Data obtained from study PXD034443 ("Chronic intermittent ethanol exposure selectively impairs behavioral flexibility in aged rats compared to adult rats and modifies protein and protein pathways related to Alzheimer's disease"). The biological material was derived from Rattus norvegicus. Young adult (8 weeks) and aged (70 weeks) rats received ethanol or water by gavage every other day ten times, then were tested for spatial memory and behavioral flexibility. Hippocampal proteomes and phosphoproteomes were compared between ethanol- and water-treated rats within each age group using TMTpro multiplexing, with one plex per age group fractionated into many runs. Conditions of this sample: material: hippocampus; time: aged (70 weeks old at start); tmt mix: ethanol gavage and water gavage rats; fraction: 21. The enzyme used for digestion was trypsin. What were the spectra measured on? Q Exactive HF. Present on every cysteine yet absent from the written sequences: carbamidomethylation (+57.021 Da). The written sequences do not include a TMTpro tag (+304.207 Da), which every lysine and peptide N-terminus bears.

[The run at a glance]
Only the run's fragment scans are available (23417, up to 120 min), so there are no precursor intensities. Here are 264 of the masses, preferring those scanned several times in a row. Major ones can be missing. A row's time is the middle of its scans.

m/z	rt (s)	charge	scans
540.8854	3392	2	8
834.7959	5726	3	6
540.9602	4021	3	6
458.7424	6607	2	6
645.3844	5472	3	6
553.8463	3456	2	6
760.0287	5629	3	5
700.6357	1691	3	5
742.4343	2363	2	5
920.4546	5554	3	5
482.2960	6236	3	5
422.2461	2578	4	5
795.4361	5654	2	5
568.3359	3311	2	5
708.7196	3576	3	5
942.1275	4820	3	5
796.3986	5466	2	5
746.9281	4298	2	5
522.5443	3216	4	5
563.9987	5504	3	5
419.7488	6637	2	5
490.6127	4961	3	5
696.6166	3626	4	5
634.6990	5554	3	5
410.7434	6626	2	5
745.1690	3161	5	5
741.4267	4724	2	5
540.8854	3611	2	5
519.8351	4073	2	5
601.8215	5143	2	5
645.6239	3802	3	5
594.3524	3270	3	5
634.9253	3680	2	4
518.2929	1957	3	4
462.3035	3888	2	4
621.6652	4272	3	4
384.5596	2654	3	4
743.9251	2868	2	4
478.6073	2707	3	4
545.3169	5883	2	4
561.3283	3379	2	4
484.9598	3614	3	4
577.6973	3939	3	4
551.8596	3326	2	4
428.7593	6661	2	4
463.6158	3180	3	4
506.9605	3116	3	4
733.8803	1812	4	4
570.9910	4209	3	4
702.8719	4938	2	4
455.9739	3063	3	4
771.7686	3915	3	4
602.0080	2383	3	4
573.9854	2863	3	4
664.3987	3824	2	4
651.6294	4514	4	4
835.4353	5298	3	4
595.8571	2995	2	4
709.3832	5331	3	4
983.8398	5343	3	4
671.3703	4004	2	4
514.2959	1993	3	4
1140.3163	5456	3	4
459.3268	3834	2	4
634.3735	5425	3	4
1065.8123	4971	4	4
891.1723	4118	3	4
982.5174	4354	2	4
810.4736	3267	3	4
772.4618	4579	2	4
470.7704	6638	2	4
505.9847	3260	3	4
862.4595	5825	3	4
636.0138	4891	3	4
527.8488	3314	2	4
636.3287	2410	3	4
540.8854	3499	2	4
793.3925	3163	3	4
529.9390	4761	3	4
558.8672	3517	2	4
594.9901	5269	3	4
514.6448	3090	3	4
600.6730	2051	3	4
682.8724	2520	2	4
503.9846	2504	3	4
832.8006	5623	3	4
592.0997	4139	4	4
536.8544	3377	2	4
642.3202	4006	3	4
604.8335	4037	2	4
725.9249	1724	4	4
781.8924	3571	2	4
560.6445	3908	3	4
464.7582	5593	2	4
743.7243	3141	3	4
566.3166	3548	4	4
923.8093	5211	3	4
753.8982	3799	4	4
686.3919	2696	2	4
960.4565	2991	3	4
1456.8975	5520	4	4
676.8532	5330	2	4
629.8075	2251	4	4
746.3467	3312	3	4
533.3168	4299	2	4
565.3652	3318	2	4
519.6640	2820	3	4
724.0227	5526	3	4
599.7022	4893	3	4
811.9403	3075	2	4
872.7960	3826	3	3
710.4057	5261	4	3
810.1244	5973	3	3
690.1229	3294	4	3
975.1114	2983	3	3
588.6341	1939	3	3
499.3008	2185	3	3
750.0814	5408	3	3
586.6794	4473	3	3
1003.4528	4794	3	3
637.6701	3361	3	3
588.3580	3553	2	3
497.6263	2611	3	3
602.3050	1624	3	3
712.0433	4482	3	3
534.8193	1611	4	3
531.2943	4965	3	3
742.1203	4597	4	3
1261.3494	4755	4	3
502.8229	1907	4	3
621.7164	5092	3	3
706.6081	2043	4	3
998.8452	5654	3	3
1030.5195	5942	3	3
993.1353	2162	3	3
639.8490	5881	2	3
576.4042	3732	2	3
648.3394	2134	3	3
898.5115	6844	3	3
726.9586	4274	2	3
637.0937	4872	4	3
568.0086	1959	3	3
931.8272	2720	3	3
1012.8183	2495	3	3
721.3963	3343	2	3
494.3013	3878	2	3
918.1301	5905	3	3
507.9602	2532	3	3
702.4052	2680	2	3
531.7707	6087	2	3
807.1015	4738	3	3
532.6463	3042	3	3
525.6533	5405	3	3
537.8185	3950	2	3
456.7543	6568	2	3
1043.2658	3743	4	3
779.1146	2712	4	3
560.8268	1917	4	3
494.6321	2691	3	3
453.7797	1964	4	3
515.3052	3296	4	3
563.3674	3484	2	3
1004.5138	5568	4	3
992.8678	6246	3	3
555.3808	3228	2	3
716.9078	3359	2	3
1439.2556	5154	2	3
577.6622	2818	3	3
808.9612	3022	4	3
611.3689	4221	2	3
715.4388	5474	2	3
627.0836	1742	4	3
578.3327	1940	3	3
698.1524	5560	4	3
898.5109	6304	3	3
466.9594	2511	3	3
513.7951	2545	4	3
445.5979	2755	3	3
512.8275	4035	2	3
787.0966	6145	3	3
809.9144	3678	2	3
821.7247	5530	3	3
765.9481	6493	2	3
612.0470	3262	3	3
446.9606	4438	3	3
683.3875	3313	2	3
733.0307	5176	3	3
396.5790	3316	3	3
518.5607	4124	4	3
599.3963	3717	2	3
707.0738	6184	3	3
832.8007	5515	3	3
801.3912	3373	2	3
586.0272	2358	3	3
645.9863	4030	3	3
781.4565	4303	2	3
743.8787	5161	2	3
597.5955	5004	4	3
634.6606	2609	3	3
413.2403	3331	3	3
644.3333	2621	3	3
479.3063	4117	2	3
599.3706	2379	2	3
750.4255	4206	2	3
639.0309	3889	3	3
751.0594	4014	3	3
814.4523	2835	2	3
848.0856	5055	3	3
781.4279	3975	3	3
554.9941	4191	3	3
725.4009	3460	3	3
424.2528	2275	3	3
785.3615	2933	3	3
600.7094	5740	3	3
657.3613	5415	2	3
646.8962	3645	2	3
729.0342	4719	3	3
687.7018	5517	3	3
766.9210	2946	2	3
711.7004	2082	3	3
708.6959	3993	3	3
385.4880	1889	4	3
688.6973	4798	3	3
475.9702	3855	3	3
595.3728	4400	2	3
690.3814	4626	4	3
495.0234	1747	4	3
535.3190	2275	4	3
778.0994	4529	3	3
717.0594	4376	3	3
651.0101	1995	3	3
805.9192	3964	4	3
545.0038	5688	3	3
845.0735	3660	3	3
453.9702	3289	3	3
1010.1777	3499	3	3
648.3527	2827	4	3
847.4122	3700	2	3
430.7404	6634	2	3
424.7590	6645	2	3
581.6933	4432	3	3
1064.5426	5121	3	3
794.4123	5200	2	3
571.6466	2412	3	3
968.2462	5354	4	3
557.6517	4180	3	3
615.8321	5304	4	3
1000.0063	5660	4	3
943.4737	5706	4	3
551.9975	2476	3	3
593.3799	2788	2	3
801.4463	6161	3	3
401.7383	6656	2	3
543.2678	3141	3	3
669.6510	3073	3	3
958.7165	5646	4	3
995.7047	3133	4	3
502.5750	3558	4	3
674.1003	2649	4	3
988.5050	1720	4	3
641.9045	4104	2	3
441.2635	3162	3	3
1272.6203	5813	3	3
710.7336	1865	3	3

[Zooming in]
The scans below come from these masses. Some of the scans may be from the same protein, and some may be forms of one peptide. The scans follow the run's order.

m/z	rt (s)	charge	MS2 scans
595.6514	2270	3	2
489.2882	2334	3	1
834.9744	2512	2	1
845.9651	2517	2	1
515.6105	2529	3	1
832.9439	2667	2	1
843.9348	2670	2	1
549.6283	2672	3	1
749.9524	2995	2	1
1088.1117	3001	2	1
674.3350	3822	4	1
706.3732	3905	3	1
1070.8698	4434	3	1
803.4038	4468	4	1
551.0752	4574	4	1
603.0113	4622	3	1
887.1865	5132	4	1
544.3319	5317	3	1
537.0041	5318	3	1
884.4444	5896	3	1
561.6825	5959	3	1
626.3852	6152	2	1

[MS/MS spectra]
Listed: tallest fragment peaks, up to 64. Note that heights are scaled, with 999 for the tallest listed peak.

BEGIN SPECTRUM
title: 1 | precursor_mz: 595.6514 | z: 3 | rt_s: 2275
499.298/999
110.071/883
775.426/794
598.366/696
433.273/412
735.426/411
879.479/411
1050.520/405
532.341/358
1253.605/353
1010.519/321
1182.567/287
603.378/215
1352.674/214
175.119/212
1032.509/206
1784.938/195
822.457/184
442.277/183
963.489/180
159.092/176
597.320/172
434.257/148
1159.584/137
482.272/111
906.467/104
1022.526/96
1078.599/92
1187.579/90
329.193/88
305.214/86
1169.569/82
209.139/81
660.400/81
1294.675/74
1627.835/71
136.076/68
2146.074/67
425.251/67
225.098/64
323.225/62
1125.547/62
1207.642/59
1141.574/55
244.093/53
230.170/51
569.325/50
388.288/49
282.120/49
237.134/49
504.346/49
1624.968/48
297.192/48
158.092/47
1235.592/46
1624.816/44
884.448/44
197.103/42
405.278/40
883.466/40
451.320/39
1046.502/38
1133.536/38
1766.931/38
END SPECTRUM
Interpretation: QVAGDMGSHVGPGIR
Confidence: 0.99
Source protein: Transmembrane protein 132A (Tmem132a, Q80WF4)
Fragment ions:
| m/z | ion |
|---|---|
| 110.071 | imm H |
| 158.092 | y1-NH3 |
| 175.119 | y1 |
| 197.103 | internal SH-CO |
| 209.139 | internal HV-CO |
| 225.098 | internal SH |
| 237.134 | internal HV |
| 244.093 | internal AGD |
| 282.120 | internal GSH |
| 305.214 | intact tag |
| 405.278 | a1 |
| 425.251 | y4-NH3 |
| 433.273 | b1 |
| 442.277 | y4 |
| 482.272 | y5-NH3 |
| 499.298 | y5 |
| 504.346 | a2 |
| 532.341 | b2 |
| 598.366 | y6 |
| 603.378 | b3 |
| 660.400 | b4 |
| 735.426 | y7 |
| 775.426 | b5 |
| 822.457 | y8 |
| 879.479 | y9 |
| 906.467 | b6 |
| 963.489 | b7 |
| 1010.519 | y10 |
| 1022.526 | a8 |
| 1032.509 | b8-H2O |
| 1050.520 | b8 |
| 1125.547 | y11 |
| 1159.584 | a9 |
| 1169.569 | b9-H2O |
| 1182.567 | y12 |
| 1187.579 | b9 |
| 1235.592 | y13-H2O |
| 1253.605 | y13 |
| 1352.674 | y14 |
| 1784.938 | parent |

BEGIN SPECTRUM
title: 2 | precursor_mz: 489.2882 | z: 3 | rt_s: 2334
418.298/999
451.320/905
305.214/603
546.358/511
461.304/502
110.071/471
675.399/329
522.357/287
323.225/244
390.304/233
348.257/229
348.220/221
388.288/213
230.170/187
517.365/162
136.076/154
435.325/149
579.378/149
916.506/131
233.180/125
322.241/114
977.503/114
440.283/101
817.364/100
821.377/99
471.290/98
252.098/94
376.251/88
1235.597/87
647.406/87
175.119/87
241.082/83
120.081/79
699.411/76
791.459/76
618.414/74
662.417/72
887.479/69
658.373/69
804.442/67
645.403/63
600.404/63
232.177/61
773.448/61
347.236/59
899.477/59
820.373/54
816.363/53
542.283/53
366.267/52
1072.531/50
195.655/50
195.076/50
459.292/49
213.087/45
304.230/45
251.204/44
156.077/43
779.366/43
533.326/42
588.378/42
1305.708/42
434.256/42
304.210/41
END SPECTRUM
Interpretation: LEPQDGAK
Confidence: 0.65
Runners-up: LEQPDGAK [0.30]
Two adjacent residues could be the other way round.
Source protein: Endoplasmic reticulum metallopeptidase 1 (Ermp1, Q6UPR8), if the peptide is right
Fragment ions for the first candidate:
| m/z | ion |
|---|---|
| 305.214 | intact tag |
| 390.304 | a1 |
| 418.298 | b1 |
| 451.320 | y1 |
| 522.357 | y2 |
| 579.378 | y3 |
| 887.479 | b5 |

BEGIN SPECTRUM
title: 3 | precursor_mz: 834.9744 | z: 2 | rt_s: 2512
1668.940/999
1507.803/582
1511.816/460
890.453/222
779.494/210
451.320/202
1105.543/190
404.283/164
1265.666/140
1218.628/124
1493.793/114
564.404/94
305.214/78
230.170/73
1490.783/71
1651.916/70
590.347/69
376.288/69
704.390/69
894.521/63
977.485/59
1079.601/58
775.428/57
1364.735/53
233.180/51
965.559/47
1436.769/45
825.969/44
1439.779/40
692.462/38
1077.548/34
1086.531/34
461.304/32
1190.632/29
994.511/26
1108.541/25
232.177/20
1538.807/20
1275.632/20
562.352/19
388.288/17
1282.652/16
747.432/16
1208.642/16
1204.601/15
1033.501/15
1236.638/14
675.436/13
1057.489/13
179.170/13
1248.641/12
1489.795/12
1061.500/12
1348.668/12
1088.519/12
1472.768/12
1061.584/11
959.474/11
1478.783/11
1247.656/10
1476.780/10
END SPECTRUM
Interpretation: VGENADSQIK
Confidence: 0.99
Source protein: Histone H1.0 (H1-0, P43278)
Fragment ions:
| m/z | ion |
|---|---|
| 305.214 | intact tag |
| 376.288 | a1 |
| 404.283 | b1 |
| 451.320 | y1 |
| 461.304 | b2 |
| 562.352 | a3 |
| 564.404 | y2 |
| 590.347 | b3 |
| 675.436 | y3-NH3 |
| 692.462 | y3 |
| 704.390 | b4 |
| 747.432 | a5 |
| 775.428 | b5 |
| 779.494 | y4 |
| 825.969 | parent-H2O(2+) |
| 890.453 | b6 |
| 894.521 | y5 |
| 959.474 | b7-H2O |
| 965.559 | y6 |
| 977.485 | b7 |
| 1061.584 | y7-H2O |
| 1077.548 | a8 |
| 1079.601 | y7 |
| 1088.519 | b8-NH3 |
| 1105.543 | b8 |
| 1190.632 | y8-H2O |
| 1208.642 | y8 |
| 1218.628 | b9 |
| 1247.656 | y9-H2O |
| 1248.641 | y9-NH3 |
| 1265.666 | y9 |
| 1668.940 | parent |

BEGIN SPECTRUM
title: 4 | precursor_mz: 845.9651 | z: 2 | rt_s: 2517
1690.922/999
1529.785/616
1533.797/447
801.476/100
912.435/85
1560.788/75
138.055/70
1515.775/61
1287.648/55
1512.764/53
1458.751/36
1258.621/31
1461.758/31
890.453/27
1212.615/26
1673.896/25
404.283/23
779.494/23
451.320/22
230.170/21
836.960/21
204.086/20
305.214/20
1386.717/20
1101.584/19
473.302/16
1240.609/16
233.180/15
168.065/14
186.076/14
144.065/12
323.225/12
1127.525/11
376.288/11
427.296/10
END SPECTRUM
Interpretation: VGENADSQIK with a sodium ion in place of a proton (+21.982 Da); the site is not settled
Confidence: 0.40
Source protein: Histone H1.0 (H1-0, P43278), if the peptide is right
Fragment ions:
| m/z | ion |
|---|---|
| 305.214 | intact tag |
| 376.288 | a1 |
| 404.283 | b1 |
| 451.320 | y1 |
| 779.494 | y4 |
| 836.960 | parent-H2O(2+) |
| 912.435 | b6 |
| 1101.584 | y7 |
| 1127.525 | b8 |
| 1212.615 | y8-H2O |
| 1240.609 | b9 |
| 1287.648 | y9 |
| 1690.922 | parent |

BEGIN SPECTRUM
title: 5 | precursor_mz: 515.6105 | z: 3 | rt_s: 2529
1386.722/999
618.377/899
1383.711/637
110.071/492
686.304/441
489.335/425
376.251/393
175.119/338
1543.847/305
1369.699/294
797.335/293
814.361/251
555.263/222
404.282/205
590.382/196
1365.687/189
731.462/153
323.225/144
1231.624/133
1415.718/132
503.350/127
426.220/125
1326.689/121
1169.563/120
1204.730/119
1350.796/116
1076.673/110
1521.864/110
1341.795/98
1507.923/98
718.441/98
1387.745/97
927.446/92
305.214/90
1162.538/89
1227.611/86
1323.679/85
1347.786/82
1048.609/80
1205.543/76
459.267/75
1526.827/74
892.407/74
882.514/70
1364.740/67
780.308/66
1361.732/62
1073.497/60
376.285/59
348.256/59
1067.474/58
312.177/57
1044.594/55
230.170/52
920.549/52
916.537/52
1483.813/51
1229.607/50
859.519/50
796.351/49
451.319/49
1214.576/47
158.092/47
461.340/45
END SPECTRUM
Interpretation: ALELQMENHR
Confidence: 0.99
Source protein: Kinesin heavy chain isoform 5A (Kif5a, Q6QLM7)
Fragment ions:
| m/z | ion |
|---|---|
| 110.071 | imm H |
| 158.092 | y1-NH3 |
| 175.119 | y1 |
| 305.214 | intact tag |
| 312.177 | y2 |
| 348.256 | a1 |
| 376.251 | b1 |
| 426.220 | y3 |
| 461.340 | a2 |
| 489.335 | b2 |
| 555.263 | y4 |
| 590.382 | a3 |
| 618.377 | b3 |
| 686.304 | y5 |
| 731.462 | b4 |
| 796.351 | y6-H2O |
| 797.335 | y6-NH3 |
| 814.361 | y6 |
| 859.519 | b5 |
| 927.446 | y7 |
| 1169.563 | y9 |

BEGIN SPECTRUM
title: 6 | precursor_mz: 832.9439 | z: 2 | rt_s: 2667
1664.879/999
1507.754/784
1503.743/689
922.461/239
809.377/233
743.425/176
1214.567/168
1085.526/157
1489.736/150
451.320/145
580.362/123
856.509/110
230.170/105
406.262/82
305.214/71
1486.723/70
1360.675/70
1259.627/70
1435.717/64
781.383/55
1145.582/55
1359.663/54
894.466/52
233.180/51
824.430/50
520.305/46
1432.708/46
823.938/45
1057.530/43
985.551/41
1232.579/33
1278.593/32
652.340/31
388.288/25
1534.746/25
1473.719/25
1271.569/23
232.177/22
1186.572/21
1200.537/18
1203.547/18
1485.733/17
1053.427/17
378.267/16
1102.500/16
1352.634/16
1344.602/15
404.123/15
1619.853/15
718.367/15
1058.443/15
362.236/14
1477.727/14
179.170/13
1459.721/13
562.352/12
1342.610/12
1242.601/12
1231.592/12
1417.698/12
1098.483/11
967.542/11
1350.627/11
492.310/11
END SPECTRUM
Interpretation: TNCELYEK
Confidence: 0.99
Source protein: Albumin (Alb, P02770)
Fragment ions:
| m/z | ion |
|---|---|
| 305.214 | intact tag |
| 378.267 | a1 |
| 404.123 | internal NCE |
| 406.262 | b1 |
| 451.320 | y1 |
| 492.310 | a2 |
| 520.305 | b2 |
| 562.352 | y2-H2O |
| 580.362 | y2 |
| 652.340 | a3 |
| 743.425 | y3 |
| 781.383 | a4 |
| 809.377 | b4 |
| 823.938 | parent-H2O(2+) |
| 824.430 | parent-NH3(2+) |
| 856.509 | y4 |
| 894.466 | a5 |
| 922.461 | b5 |
| 967.542 | y5-H2O |
| 985.551 | y5 |
| 1057.530 | a6 |
| 1085.526 | b6 |
| 1145.582 | y6 |
| 1186.572 | a7 |
| 1214.567 | b7 |
| 1242.601 | y7-NH3 |
| 1259.627 | y7 |
| 1664.879 | parent |

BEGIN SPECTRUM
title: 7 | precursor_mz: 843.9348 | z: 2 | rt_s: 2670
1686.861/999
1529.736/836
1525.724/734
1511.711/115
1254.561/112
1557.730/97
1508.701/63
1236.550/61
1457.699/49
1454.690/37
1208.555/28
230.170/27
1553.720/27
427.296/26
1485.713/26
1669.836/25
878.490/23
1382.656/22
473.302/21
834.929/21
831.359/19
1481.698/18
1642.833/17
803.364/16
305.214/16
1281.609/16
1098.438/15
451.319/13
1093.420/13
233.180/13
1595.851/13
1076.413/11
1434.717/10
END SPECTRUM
Interpretation: TNCELYEK + a sodium ion in place of a proton (+21.982 Da) (site open)
Confidence: 0.40
Source protein: Albumin (Alb, P02770), if the peptide is right
Fragment ions:
| m/z | ion |
|---|---|
| 305.214 | intact tag |
| 451.319 | y1 |
| 834.929 | parent-H2O(2+) |
| 878.490 | y4 |
| 1208.555 | a7 |
| 1236.550 | b7 |
| 1281.609 | y7 |
| 1686.861 | parent |

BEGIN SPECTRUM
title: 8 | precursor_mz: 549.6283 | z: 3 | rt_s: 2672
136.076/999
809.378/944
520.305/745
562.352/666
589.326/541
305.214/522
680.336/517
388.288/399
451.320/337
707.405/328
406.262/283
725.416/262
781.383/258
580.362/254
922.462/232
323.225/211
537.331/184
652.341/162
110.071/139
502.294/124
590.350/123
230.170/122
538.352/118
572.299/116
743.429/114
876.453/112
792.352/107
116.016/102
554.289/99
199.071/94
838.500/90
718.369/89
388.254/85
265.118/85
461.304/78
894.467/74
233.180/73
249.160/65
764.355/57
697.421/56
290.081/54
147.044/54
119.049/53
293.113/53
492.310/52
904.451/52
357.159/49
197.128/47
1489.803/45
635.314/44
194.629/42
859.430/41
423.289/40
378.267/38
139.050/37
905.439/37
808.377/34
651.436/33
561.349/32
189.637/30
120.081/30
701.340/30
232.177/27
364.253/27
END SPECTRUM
Compared with scan 6, the neutral mass is about 18.01 Da lighter. Shared peaks include scan 6's b1, b2, b4, b5 and y1. Shifted by that mass: scan 6's y2 to 562.352, y3 to 725.416, y4 to 838.500.
Interpretation: TNCELYE(-h2o)K
Confidence: 0.80
Source protein: Albumin (Alb, P02770), if the peptide is right
Fragment ions:
| m/z | ion |
|---|---|
| 136.076 | imm Y |
| 290.081 | internal CE |
| 305.214 | intact tag |
| 378.267 | a1 |
| 406.262 | b1 |
| 451.320 | y1 |
| 492.310 | a2 |
| 502.294 | b2-H2O |
| 520.305 | b2 |
| 562.352 | y2 |
| 652.341 | a3 |
| 680.336 | b3 |
| 707.405 | y3-H2O |
| 725.416 | y3 |
| 781.383 | a4 |
| 792.352 | b4-NH3 |
| 809.378 | b4 |
| 838.500 | y4 |
| 894.467 | a5 |
| 904.451 | b5-H2O |
| 905.439 | b5-NH3 |
| 922.462 | b5 |

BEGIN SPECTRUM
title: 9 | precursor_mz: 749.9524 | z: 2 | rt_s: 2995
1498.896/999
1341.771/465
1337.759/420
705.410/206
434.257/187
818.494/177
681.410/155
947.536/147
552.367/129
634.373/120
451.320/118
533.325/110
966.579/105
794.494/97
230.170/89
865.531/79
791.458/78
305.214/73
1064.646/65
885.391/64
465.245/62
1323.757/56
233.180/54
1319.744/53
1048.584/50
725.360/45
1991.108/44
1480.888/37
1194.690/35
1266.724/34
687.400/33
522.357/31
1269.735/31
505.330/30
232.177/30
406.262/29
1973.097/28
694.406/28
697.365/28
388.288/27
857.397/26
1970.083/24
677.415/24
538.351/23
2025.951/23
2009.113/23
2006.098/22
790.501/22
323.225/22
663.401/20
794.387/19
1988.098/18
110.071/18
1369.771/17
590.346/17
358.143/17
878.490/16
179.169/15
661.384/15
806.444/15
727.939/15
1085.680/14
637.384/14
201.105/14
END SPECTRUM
Interpretation: EVTAIETK
Confidence: 0.99
Source protein: Structural maintenance of chromosomes protein 1A (Smc1a, Q9Z1M9)
Fragment ions:
| m/z | ion |
|---|---|
| 305.214 | intact tag |
| 406.262 | a1 |
| 434.257 | b1 |
| 451.320 | y1 |
| 505.330 | a2 |
| 533.325 | b2 |
| 552.367 | y2 |
| 634.373 | b3 |
| 663.401 | y3-H2O |
| 677.415 | a4 |
| 681.410 | y3 |
| 687.400 | b4-H2O |
| 705.410 | b4 |
| 790.501 | a5 |
| 794.494 | y4 |
| 818.494 | b5 |
| 865.531 | y5 |
| 947.536 | b6 |
| 966.579 | y6 |
| 1048.584 | b7 |
| 1498.896 | parent |

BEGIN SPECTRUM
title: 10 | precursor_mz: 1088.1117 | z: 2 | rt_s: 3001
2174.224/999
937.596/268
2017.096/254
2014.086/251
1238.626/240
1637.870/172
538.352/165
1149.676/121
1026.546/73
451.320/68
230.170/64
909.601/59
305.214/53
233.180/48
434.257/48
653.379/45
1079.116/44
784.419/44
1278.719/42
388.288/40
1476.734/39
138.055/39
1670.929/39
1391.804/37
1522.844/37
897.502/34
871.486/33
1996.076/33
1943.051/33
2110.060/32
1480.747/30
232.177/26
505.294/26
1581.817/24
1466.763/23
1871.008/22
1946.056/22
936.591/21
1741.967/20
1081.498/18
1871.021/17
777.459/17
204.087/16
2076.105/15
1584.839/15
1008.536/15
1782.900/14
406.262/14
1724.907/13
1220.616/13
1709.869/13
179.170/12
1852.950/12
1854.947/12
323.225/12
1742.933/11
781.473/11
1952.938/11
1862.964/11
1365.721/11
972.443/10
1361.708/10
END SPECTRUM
Interpretation: EAKPDELMDSK
Confidence: 0.99
Source protein: Vesicle-associated membrane protein-associated protein A (Vapa, Q9Z270)
Fragment ions:
| m/z | ion |
|---|---|
| 305.214 | intact tag |
| 406.262 | a1 |
| 434.257 | b1 |
| 451.320 | y1 |
| 505.294 | b2 |
| 538.352 | y2 |
| 653.379 | y3 |
| 784.419 | y4 |
| 871.486 | y10(2+) |
| 897.502 | y5 |
| 909.601 | a3 |
| 937.596 | b3 |
| 1008.536 | y6-H2O |
| 1026.546 | y6 |
| 1149.676 | b5 |
| 1220.616 | y8-H2O |
| 1238.626 | y8 |
| 1278.719 | b6 |
| 1391.804 | b7 |
| 1522.844 | b8 |
| 1637.870 | b9 |
| 1670.929 | y9 |
| 1724.907 | b10 |
| 1741.967 | y10 |

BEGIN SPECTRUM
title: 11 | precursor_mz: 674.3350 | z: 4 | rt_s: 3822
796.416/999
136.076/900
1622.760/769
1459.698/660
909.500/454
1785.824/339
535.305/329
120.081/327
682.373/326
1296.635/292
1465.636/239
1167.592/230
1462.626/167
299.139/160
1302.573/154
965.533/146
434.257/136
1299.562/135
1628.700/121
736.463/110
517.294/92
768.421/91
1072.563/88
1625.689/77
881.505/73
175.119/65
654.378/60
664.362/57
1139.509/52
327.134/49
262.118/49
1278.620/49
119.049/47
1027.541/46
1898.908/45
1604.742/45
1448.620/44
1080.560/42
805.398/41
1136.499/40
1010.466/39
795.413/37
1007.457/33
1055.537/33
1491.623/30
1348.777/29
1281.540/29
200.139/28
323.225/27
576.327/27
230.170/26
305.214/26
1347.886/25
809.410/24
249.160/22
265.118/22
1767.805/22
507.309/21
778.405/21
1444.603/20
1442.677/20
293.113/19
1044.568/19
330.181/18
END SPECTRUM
Interpretation: ETFNLYYYESDNDKER
Confidence: 0.99
Source protein: receptor protein-tyrosine kinase (Epha4, D3ZZK3)
Fragment ions:
| m/z | ion |
|---|---|
| 120.081 | imm F |
| 136.076 | imm Y |
| 175.119 | y1 |
| 262.118 | internal FN |
| 265.118 | internal YE-CO |
| 293.113 | internal YE |
| 299.139 | internal YY-CO |
| 305.214 | intact tag |
| 327.134 | internal YY |
| 434.257 | b1 |
| 507.309 | a2 |
| 517.294 | b2-H2O |
| 535.305 | b2 |
| 654.378 | a3 |
| 664.362 | b3-H2O |
| 682.373 | b3 |
| 736.463 | y3 |
| 768.421 | a4 |
| 778.405 | b4-H2O |
| 796.416 | b4 |
| 881.505 | a5 |
| 909.500 | b5 |
| 965.533 | y5 |
| 1044.568 | a6 |
| 1055.537 | b6-NH3 |
| 1072.563 | b6 |
| 1080.560 | y6 |
| 1167.592 | y7 |
| 1278.620 | y8-H2O |
| 1296.635 | y8 |
| 1442.677 | y9-NH3 |
| 1459.698 | y9 |
| 1604.742 | y10-H2O |
| 1622.760 | y10 |
| 1767.805 | y11-H2O |
| 1785.824 | y11 |
| 1898.908 | y12 |

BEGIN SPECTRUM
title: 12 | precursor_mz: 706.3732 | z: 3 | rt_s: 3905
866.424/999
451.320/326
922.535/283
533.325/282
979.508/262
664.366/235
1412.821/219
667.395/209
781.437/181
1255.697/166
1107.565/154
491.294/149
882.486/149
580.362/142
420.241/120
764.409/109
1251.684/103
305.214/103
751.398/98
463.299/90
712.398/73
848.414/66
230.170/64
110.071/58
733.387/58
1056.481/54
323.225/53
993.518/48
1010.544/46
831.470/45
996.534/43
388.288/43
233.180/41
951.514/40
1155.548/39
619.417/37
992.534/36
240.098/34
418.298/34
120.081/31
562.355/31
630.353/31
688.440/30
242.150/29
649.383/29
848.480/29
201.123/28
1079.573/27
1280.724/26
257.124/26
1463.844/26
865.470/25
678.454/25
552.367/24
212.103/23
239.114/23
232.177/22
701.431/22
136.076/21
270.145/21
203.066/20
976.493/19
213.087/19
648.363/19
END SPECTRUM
Interpretation: DIMSDLQQTNSEK
Confidence: 0.99
Source protein: Utrophin (Utrn, G3V7L1)
Fragment ions:
| m/z | ion |
|---|---|
| 203.066 | internal SD |
| 242.150 | internal LQ |
| 257.124 | internal QQ |
| 305.214 | intact tag |
| 420.241 | b1 |
| 451.320 | y1 |
| 533.325 | b2 |
| 562.355 | y2-H2O |
| 580.362 | y2 |
| 649.383 | y3-H2O |
| 664.366 | b3 |
| 667.395 | y3 |
| 733.387 | b4-H2O |
| 751.398 | b4 |
| 764.409 | y4-NH3 |
| 781.437 | y4 |
| 848.414 | b5-H2O |
| 866.424 | b5 |
| 882.486 | y5 |
| 951.514 | a6 |
| 979.508 | b6 |
| 992.534 | y6-H2O |
| 993.518 | y6-NH3 |
| 1010.544 | y6 |
| 1079.573 | a7 |
| 1107.565 | b7 |
| 1251.684 | y8 |

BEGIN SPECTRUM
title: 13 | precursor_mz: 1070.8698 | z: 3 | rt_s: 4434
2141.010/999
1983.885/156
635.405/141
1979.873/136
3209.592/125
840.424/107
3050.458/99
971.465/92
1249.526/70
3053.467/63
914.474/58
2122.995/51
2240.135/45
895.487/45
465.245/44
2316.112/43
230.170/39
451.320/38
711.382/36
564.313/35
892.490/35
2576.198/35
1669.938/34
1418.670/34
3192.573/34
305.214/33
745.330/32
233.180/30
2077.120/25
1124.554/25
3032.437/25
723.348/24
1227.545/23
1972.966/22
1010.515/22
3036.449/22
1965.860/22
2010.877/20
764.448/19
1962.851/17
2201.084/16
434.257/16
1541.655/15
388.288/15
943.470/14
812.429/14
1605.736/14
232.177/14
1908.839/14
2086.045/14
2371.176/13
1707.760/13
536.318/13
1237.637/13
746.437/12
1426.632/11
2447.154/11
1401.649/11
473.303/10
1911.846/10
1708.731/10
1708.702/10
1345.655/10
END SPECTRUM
Interpretation: CVFEMPNEN(deam)DKLNDMEPSK
Confidence: 0.60
Runners-up: CVFEMPN(deam)ENDKLNDMEPSK [0.40]
The site of the modification is ambiguous.
Source protein: Vesicle-associated membrane protein-associated protein A (Vapa, Q9Z270)
Fragment ions for the first candidate:
| m/z | ion |
|---|---|
| 305.214 | intact tag |
| 451.320 | y1 |
| 465.245 | b1 |
| 536.318 | a2 |
| 564.313 | b2 |
| 635.405 | y3 |
| 711.382 | b3 |
| 746.437 | y4-H2O |
| 764.448 | y4 |
| 812.429 | a4 |
| 840.424 | b4 |
| 895.487 | y5 |
| 943.470 | a5 |
| 971.465 | b5 |
| 1010.515 | y6 |
| 1124.554 | y7 |
| 1237.637 | y8 |
| 1426.632 | b9 |
| 1541.655 | b10 |
| 1669.938 | y9 |
| 2201.084 | b13 |
| 2240.135 | y14 |
| 2316.112 | b14 |
| 2371.176 | y15 |
| 2447.154 | b15 |
| 2576.198 | b16 |

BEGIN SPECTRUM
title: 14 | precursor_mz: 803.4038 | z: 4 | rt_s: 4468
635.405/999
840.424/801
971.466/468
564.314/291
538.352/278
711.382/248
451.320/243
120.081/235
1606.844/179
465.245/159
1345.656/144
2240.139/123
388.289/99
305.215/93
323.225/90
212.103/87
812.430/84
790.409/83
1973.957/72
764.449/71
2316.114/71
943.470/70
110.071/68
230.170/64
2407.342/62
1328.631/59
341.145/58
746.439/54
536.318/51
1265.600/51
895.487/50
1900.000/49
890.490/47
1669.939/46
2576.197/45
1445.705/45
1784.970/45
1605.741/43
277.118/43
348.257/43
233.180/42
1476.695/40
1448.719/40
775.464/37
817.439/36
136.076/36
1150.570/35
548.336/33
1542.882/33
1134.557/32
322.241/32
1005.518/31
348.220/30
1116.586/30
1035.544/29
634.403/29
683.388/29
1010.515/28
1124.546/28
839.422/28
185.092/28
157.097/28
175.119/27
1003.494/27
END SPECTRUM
Interpretation: CVFEMPNEN(deam)DKLNDMEPSK
Confidence: 0.80
Runners-up: CVFEMPN(deam)ENDKLNDMEPSK [0.15]
The site of the modification is ambiguous.
Source protein: Vesicle-associated membrane protein-associated protein A (Vapa, Q9Z270)
Fragment ions for the first candidate:
| m/z | ion |
|---|---|
| 120.081 | imm F |
| 157.097 | internal PS-CO |
| 185.092 | internal PS |
| 212.103 | internal PN |
| 277.118 | internal FE |
| 305.215 | intact tag |
| 341.145 | internal PNE |
| 451.320 | y1 |
| 465.245 | b1 |
| 536.318 | a2 |
| 538.352 | y2 |
| 548.336 | internal DK |
| 564.314 | b2 |
| 635.405 | y3 |
| 683.388 | a3 |
| 711.382 | b3 |
| 746.439 | y4-H2O |
| 764.449 | y4 |
| 775.464 | internal DKLN |
| 812.430 | a4 |
| 840.424 | b4 |
| 895.487 | y5 |
| 943.470 | a5 |
| 971.466 | b5 |
| 1010.515 | y6 |
| 1669.939 | y9 |
| 1784.970 | y10 |
| 1900.000 | y11 |
| 1973.957 | b11 |
| 2240.139 | y14 |
| 2316.114 | b14 |
| 2576.197 | b16 |

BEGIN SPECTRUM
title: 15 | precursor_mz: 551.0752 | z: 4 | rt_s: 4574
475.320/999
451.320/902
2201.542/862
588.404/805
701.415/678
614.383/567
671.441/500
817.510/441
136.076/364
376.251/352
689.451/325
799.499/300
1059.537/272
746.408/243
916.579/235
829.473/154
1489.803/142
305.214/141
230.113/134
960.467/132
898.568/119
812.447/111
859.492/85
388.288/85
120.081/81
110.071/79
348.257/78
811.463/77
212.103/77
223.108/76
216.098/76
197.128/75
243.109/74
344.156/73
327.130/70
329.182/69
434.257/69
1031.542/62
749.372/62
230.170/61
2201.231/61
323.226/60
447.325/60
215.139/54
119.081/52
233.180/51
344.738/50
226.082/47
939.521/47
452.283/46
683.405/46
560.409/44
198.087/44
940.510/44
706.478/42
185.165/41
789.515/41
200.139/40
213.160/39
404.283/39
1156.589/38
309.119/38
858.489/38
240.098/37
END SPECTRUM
Interpretation: AVLTQVLTNQQSYK
Confidence: 0.99
Source protein: E3 ubiquitin-protein ligase (Ubr3, D4A7F0)
Fragment ions:
| m/z | ion |
|---|---|
| 136.076 | imm Y |
| 185.165 | internal VL-CO |
| 197.128 | internal LT-H2O |
| 198.087 | internal TN-H2O |
| 212.103 | internal TQ-H2O |
| 213.160 | internal VL |
| 215.139 | internal LT |
| 216.098 | internal TN |
| 230.113 | internal TQ |
| 243.109 | internal NQ |
| 305.214 | intact tag |
| 329.182 | internal TQV |
| 344.156 | internal TNQ |
| 348.257 | a1 |
| 376.251 | b1 |
| 447.325 | a2 |
| 451.320 | y1 |
| 475.320 | b2 |
| 560.409 | a3 |
| 588.404 | b3 |
| 614.383 | y2 |
| 671.441 | b4-H2O |
| 683.405 | y3-H2O |
| 689.451 | b4 |
| 701.415 | y3 |
| 789.515 | a5 |
| 799.499 | b5-H2O |
| 811.463 | y4-H2O |
| 812.447 | y4-NH3 |
| 817.510 | b5 |
| 829.473 | y4 |
| 898.568 | b6-H2O |
| 916.579 | b6 |
| 939.521 | y5-H2O |
| 940.510 | y5-NH3 |

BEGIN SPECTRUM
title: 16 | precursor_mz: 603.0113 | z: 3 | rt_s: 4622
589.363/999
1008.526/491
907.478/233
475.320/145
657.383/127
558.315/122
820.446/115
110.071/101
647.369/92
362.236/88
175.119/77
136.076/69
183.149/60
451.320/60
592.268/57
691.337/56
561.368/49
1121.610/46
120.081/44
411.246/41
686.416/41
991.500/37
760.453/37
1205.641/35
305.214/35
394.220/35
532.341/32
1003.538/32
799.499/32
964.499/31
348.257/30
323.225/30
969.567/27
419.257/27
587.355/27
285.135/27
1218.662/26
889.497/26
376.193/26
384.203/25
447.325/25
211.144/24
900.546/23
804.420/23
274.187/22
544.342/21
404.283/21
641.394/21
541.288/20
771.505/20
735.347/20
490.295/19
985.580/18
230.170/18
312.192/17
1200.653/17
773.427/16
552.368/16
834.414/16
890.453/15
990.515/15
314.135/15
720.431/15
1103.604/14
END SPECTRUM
Interpretation: GLNPLTSYVFHVR
Confidence: 0.99
Source protein: receptor protein-tyrosine kinase (Epha4, D3ZZK3)
Fragment ions:
| m/z | ion |
|---|---|
| 110.071 | imm H |
| 120.081 | imm F |
| 136.076 | imm Y |
| 175.119 | y1 |
| 183.149 | internal PL-CO |
| 211.144 | internal PL |
| 274.187 | y2 |
| 285.135 | internal FH |
| 305.214 | intact tag |
| 312.192 | internal PLT |
| 362.236 | b1 |
| 384.203 | internal VFH |
| 394.220 | y3-NH3 |
| 411.246 | y3 |
| 447.325 | a2 |
| 475.320 | b2 |
| 541.288 | y4-NH3 |
| 558.315 | y4 |
| 561.368 | a3 |
| 589.363 | b3 |
| 657.383 | y5 |
| 686.416 | b4 |
| 771.505 | a5 |
| 799.499 | b5 |
| 820.446 | y6 |
| 890.453 | y7-NH3 |
| 900.546 | b6 |
| 907.478 | y7 |
| 969.567 | b7-H2O |
| 990.515 | y8-H2O |
| 991.500 | y8-NH3 |
| 1008.526 | y8 |
| 1103.604 | y9-H2O |
| 1121.610 | y9 |
| 1200.653 | y10-H2O |
| 1218.662 | y10 |

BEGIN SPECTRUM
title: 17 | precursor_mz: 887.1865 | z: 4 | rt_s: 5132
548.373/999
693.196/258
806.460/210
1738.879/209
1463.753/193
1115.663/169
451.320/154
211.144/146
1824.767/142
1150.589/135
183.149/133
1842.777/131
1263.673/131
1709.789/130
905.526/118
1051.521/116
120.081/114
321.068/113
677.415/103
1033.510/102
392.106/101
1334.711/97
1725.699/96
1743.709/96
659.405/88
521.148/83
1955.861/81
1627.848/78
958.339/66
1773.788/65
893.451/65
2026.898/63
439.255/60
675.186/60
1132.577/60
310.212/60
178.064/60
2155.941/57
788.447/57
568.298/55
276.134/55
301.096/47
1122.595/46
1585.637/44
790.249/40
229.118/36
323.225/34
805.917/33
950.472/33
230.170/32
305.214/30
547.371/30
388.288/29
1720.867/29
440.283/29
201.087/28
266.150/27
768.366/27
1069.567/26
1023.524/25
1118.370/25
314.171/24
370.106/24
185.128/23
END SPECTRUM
Interpretation: CCAEGDPPACYGTVLAEFQPLVEEPK
Confidence: 0.90
Source protein: Albumin (Alb, P02770)
Fragment ions:
| m/z | ion |
|---|---|
| 120.081 | imm F |
| 183.149 | internal PL-CO |
| 185.128 | internal LA |
| 201.087 | internal AE |
| 211.144 | internal PL |
| 229.118 | internal VE |
| 266.150 | internal PPA |
| 276.134 | internal FQ |
| 305.214 | intact tag |
| 310.212 | internal PLV |
| 314.171 | internal LAE |
| 439.255 | internal PLVE |
| 451.320 | y1 |
| 548.373 | y2 |
| 568.298 | internal PLVEE |
| 659.405 | y3-H2O |
| 677.415 | y3 |
| 788.447 | y4-H2O |
| 806.460 | y4 |
| 905.526 | y5 |
| 1115.663 | y7 |
| 1585.637 | b11 |
| 1725.699 | b13-H2O |
| 1743.709 | b13 |
| 1824.767 | b14-H2O |
| 1842.777 | b14 |
| 1955.861 | b15 |
| 2026.898 | b16 |
| 2155.941 | b17 |

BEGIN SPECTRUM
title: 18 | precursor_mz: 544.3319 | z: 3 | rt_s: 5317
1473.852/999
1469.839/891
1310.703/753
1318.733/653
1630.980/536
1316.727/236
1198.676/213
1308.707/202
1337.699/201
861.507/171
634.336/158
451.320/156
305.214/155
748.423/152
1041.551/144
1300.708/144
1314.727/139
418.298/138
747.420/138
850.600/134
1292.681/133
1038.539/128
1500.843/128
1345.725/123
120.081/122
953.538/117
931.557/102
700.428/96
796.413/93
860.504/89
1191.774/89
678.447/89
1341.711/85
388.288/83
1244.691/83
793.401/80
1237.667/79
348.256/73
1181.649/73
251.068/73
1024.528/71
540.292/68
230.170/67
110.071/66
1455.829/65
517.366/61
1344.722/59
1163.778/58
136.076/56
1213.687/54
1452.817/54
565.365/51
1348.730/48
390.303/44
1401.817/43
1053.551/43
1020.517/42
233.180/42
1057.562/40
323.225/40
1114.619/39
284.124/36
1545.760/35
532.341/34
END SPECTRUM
Interpretation: LVLWDINK, carrying a sodium ion in place of a proton (+21.982 Da) at an undetermined site
Confidence: 0.40
Source protein: Estradiol 17-beta-dehydrogenase 11 (Hsd17b11, Q6AYS8), if the peptide is right
Fragment ions:
| m/z | ion |
|---|---|
| 305.214 | intact tag |
| 390.303 | a1 |
| 418.298 | b1 |
| 451.320 | y1 |
| 517.366 | b2 |
| 565.365 | y2 |
| 678.447 | y3 |
| 953.538 | b5 |
| 1114.619 | y6 |
| 1213.687 | y7 |
| 1630.980 | parent |

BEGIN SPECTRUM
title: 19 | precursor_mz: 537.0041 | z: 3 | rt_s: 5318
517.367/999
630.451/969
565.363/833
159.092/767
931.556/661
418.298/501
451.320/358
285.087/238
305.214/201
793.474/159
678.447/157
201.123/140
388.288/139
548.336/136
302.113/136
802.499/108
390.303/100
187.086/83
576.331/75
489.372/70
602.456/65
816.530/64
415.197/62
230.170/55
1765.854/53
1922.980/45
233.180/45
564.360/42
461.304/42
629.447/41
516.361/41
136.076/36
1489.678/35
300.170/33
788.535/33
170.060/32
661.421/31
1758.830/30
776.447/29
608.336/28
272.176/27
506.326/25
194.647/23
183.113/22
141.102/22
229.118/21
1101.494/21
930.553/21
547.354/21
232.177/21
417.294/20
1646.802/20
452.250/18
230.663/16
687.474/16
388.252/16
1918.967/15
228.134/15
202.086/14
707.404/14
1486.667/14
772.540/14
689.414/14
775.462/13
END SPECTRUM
Interpretation: LVLWDINK
Confidence: 0.99
Source protein: Estradiol 17-beta-dehydrogenase 11 (Hsd17b11, Q6AYS8)
Fragment ions:
| m/z | ion |
|---|---|
| 159.092 | imm W |
| 201.123 | internal DI-CO |
| 228.134 | internal IN |
| 229.118 | internal DI |
| 272.176 | internal LW-CO |
| 300.170 | internal LW |
| 302.113 | internal WD |
| 305.214 | intact tag |
| 390.303 | a1 |
| 415.197 | internal LWD |
| 418.298 | b1 |
| 451.320 | y1 |
| 489.372 | a2 |
| 517.367 | b2 |
| 547.354 | y2-H2O |
| 548.336 | y2-NH3 |
| 565.363 | y2 |
| 602.456 | a3 |
| 630.451 | b3 |
| 661.421 | y3-NH3 |
| 678.447 | y3 |
| 775.462 | y4-H2O |
| 776.447 | y4-NH3 |
| 788.535 | a4 |
| 793.474 | y4 |
| 816.530 | b4 |
| 931.556 | b5 |

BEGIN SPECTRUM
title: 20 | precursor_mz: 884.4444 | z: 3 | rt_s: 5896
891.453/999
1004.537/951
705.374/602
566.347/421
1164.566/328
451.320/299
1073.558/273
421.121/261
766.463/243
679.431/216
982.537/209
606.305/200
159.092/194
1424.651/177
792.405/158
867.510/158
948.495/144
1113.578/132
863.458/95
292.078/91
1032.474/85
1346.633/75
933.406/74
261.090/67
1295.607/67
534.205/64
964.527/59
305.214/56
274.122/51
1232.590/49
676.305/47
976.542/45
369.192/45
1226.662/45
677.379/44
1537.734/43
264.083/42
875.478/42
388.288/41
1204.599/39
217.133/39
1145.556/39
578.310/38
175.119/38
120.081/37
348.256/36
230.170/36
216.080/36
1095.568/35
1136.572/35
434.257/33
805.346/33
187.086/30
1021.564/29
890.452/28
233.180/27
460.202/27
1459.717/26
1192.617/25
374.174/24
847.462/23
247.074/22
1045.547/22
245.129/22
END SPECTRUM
Interpretation: GTDVDVGPFLNSLVQEGEWER
Confidence: 0.90
Source protein: Meiosis regulator for oocyte development (Mios, D3Z9C0)
Fragment ions:
| m/z | ion |
|---|---|
| 120.081 | imm F |
| 159.092 | imm W |
| 175.119 | y1 |
| 305.214 | intact tag |
| 578.310 | b3 |
| 676.305 | y5 |
| 677.379 | b4 |
| 792.405 | b5 |
| 805.346 | y6 |
| 933.406 | y7 |
| 948.495 | b7 |
| 1032.474 | y8 |
| 1045.547 | b8 |
| 1145.556 | y9 |
| 1192.617 | b9 |
| 1232.590 | y10 |
| 1346.633 | y11 |
| 1459.717 | y12 |
Apparently also in the isolation window: EGDVWICMELMDTSLDK [z=3] - y1 451.320, y2 566.347, b3 606.305, y3 679.431, b4 705.374, y4 766.463, y5 867.510, b5 891.453, y6 982.537, b6 1004.537, y7 1113.578, b7 1164.566, y8 1226.662, b8 1295.607, b9 1424.651, b10 1537.734

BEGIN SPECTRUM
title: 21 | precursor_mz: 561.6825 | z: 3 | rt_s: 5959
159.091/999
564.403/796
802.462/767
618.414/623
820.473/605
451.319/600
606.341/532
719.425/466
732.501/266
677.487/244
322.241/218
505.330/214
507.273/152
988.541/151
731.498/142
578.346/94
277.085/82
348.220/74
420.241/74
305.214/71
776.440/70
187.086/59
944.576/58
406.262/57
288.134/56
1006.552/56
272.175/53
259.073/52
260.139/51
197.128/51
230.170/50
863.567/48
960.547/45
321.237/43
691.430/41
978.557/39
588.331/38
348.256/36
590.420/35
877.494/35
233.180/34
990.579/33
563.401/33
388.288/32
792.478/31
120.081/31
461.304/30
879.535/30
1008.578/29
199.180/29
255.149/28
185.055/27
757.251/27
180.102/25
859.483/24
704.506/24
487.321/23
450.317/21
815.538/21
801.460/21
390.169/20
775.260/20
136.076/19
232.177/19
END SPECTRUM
Interpretation: DSVLTWLLK
Confidence: 0.99
Source protein: Kinesin-like protein KIF1C (Kif1c, O35787)
Fragment ions:
| m/z | ion |
|---|---|
| 159.091 | imm W |
| 260.139 | internal TW-CO |
| 288.134 | internal TW |
| 305.214 | intact tag |
| 420.241 | b1 |
| 451.319 | y1 |
| 507.273 | b2 |
| 564.403 | y2 |
| 578.346 | a3 |
| 588.331 | b3-H2O |
| 606.341 | b3 |
| 677.487 | y3 |
| 691.430 | a4 |
| 719.425 | b4 |
| 792.478 | a5 |
| 802.462 | b5-H2O |
| 820.473 | b5 |
| 863.567 | y4 |
| 978.557 | a6 |
| 988.541 | b6-H2O |
| 1006.552 | b6 |

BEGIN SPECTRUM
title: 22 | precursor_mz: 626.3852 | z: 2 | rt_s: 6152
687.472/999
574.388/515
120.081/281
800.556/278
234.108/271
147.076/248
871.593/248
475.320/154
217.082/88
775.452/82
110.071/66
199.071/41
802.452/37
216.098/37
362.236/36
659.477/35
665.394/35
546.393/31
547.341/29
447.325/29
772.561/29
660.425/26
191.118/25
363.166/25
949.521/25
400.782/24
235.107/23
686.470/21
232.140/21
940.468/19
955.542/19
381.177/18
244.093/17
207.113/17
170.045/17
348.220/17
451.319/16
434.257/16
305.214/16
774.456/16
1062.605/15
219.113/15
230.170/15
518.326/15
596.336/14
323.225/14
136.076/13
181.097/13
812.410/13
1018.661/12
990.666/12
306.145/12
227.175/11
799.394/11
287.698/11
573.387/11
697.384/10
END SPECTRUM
Interpretation: GLVLIAFSQ
Confidence: 0.99
Source protein: Albumin (Alb, P02770)
Fragment ions:
| m/z | ion |
|---|---|
| 120.081 | imm F |
| 147.076 | y1 |
| 191.118 | internal AF-CO |
| 207.113 | internal FS-CO |
| 216.098 | y2-H2O |
| 217.082 | y2-NH3 |
| 219.113 | internal AF |
| 227.175 | internal LI |
| 234.108 | y2 |
| 235.107 | internal FS |
| 305.214 | intact tag |
| 306.145 | internal AFS |
| 362.236 | b1 |
| 363.166 | y3-H2O |
| 381.177 | y3 |
| 447.325 | a2 |
| 475.320 | b2 |
| 546.393 | a3 |
| 574.388 | b3 |
| 659.477 | a4 |
| 687.472 | b4 |
| 772.561 | a5 |
| 800.556 | b5 |
| 871.593 | b6 |
| 990.666 | a7 |
| 1018.661 | b7 |

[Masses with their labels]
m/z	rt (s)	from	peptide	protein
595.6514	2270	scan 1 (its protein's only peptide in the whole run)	QVAGDMGSHVGPGIR	Tmem132a (rests on one peptide)
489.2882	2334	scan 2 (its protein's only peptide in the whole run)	LEPQDGAK (uncertain)	Ermp1, if the peptide is right (rests on one peptide)
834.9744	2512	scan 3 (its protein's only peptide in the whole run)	VGENADSQIK	H1-0 (rests on one peptide)
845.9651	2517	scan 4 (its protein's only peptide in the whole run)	VGENADSQIK + a sodium ion in place of a proton (+21.982 Da) (site open) (only a guess)	H1-0, if the peptide is right (rests on one peptide)
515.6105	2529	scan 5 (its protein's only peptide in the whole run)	ALELQMENHR	Kif5a (rests on one peptide)
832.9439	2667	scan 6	TNCELYEK	Alb
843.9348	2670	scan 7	TNCELYEK with a sodium ion in place of a proton (+21.982 Da); the site is not settled (only a guess)	Alb, if the peptide is right
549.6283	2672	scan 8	TNCELYE(-h2o)K (uncertain)	Alb, if the peptide is right
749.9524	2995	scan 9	EVTAIETK	Smc1a
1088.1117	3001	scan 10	EAKPDELMDSK	Vapa
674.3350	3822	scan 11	ETFNLYYYESDNDKER	Epha4
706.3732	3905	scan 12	DIMSDLQQTNSEK	Utrn
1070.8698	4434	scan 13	CVFEMPNEN(deam)DKLNDMEPSK (site uncertain)	Vapa
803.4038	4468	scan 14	CVFEMPNEN(deam)DKLNDMEPSK (site uncertain)	Vapa
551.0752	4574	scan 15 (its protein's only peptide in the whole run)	AVLTQVLTNQQSYK	Ubr3 (rests on one peptide)
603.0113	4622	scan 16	GLNPLTSYVFHVR	Epha4
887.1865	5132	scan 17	CCAEGDPPACYGTVLAEFQPLVEEPK	Alb
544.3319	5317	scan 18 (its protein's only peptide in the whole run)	LVLWDINK with a sodium ion in place of a proton (+21.982 Da) (unlocalised) (only a guess)	Hsd17b11, if the peptide is right (rests on one peptide)
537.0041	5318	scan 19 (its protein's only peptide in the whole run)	LVLWDINK	Hsd17b11 (rests on one peptide)
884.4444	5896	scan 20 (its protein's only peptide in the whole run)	GTDVDVGPFLNSLVQEGEWER	Mios (rests on one peptide)
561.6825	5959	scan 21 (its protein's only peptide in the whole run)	DSVLTWLLK	Kif1c (rests on one peptide)
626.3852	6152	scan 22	GLVLIAFSQ	Alb

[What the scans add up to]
- Scans 6, 17 and 22: 3 peptides of Albumin (Alb, P02770). These scans cover residues 45-53, 384-409 and 414-421 of its 608 residues. Scans 7 and 8 may belong here too.
- Scans 10, 13 and 14: 2 peptides of Vesicle-associated membrane protein-associated protein A (Vapa, Q9Z270). These scans cover residues 115-125 and 128-146 of its 249 residues.
- Scans 11 and 16: 2 peptides of receptor protein-tyrosine kinase (Epha4, D3ZZK3). These scans cover residues 120-135 and 502-514 of its 986 residues.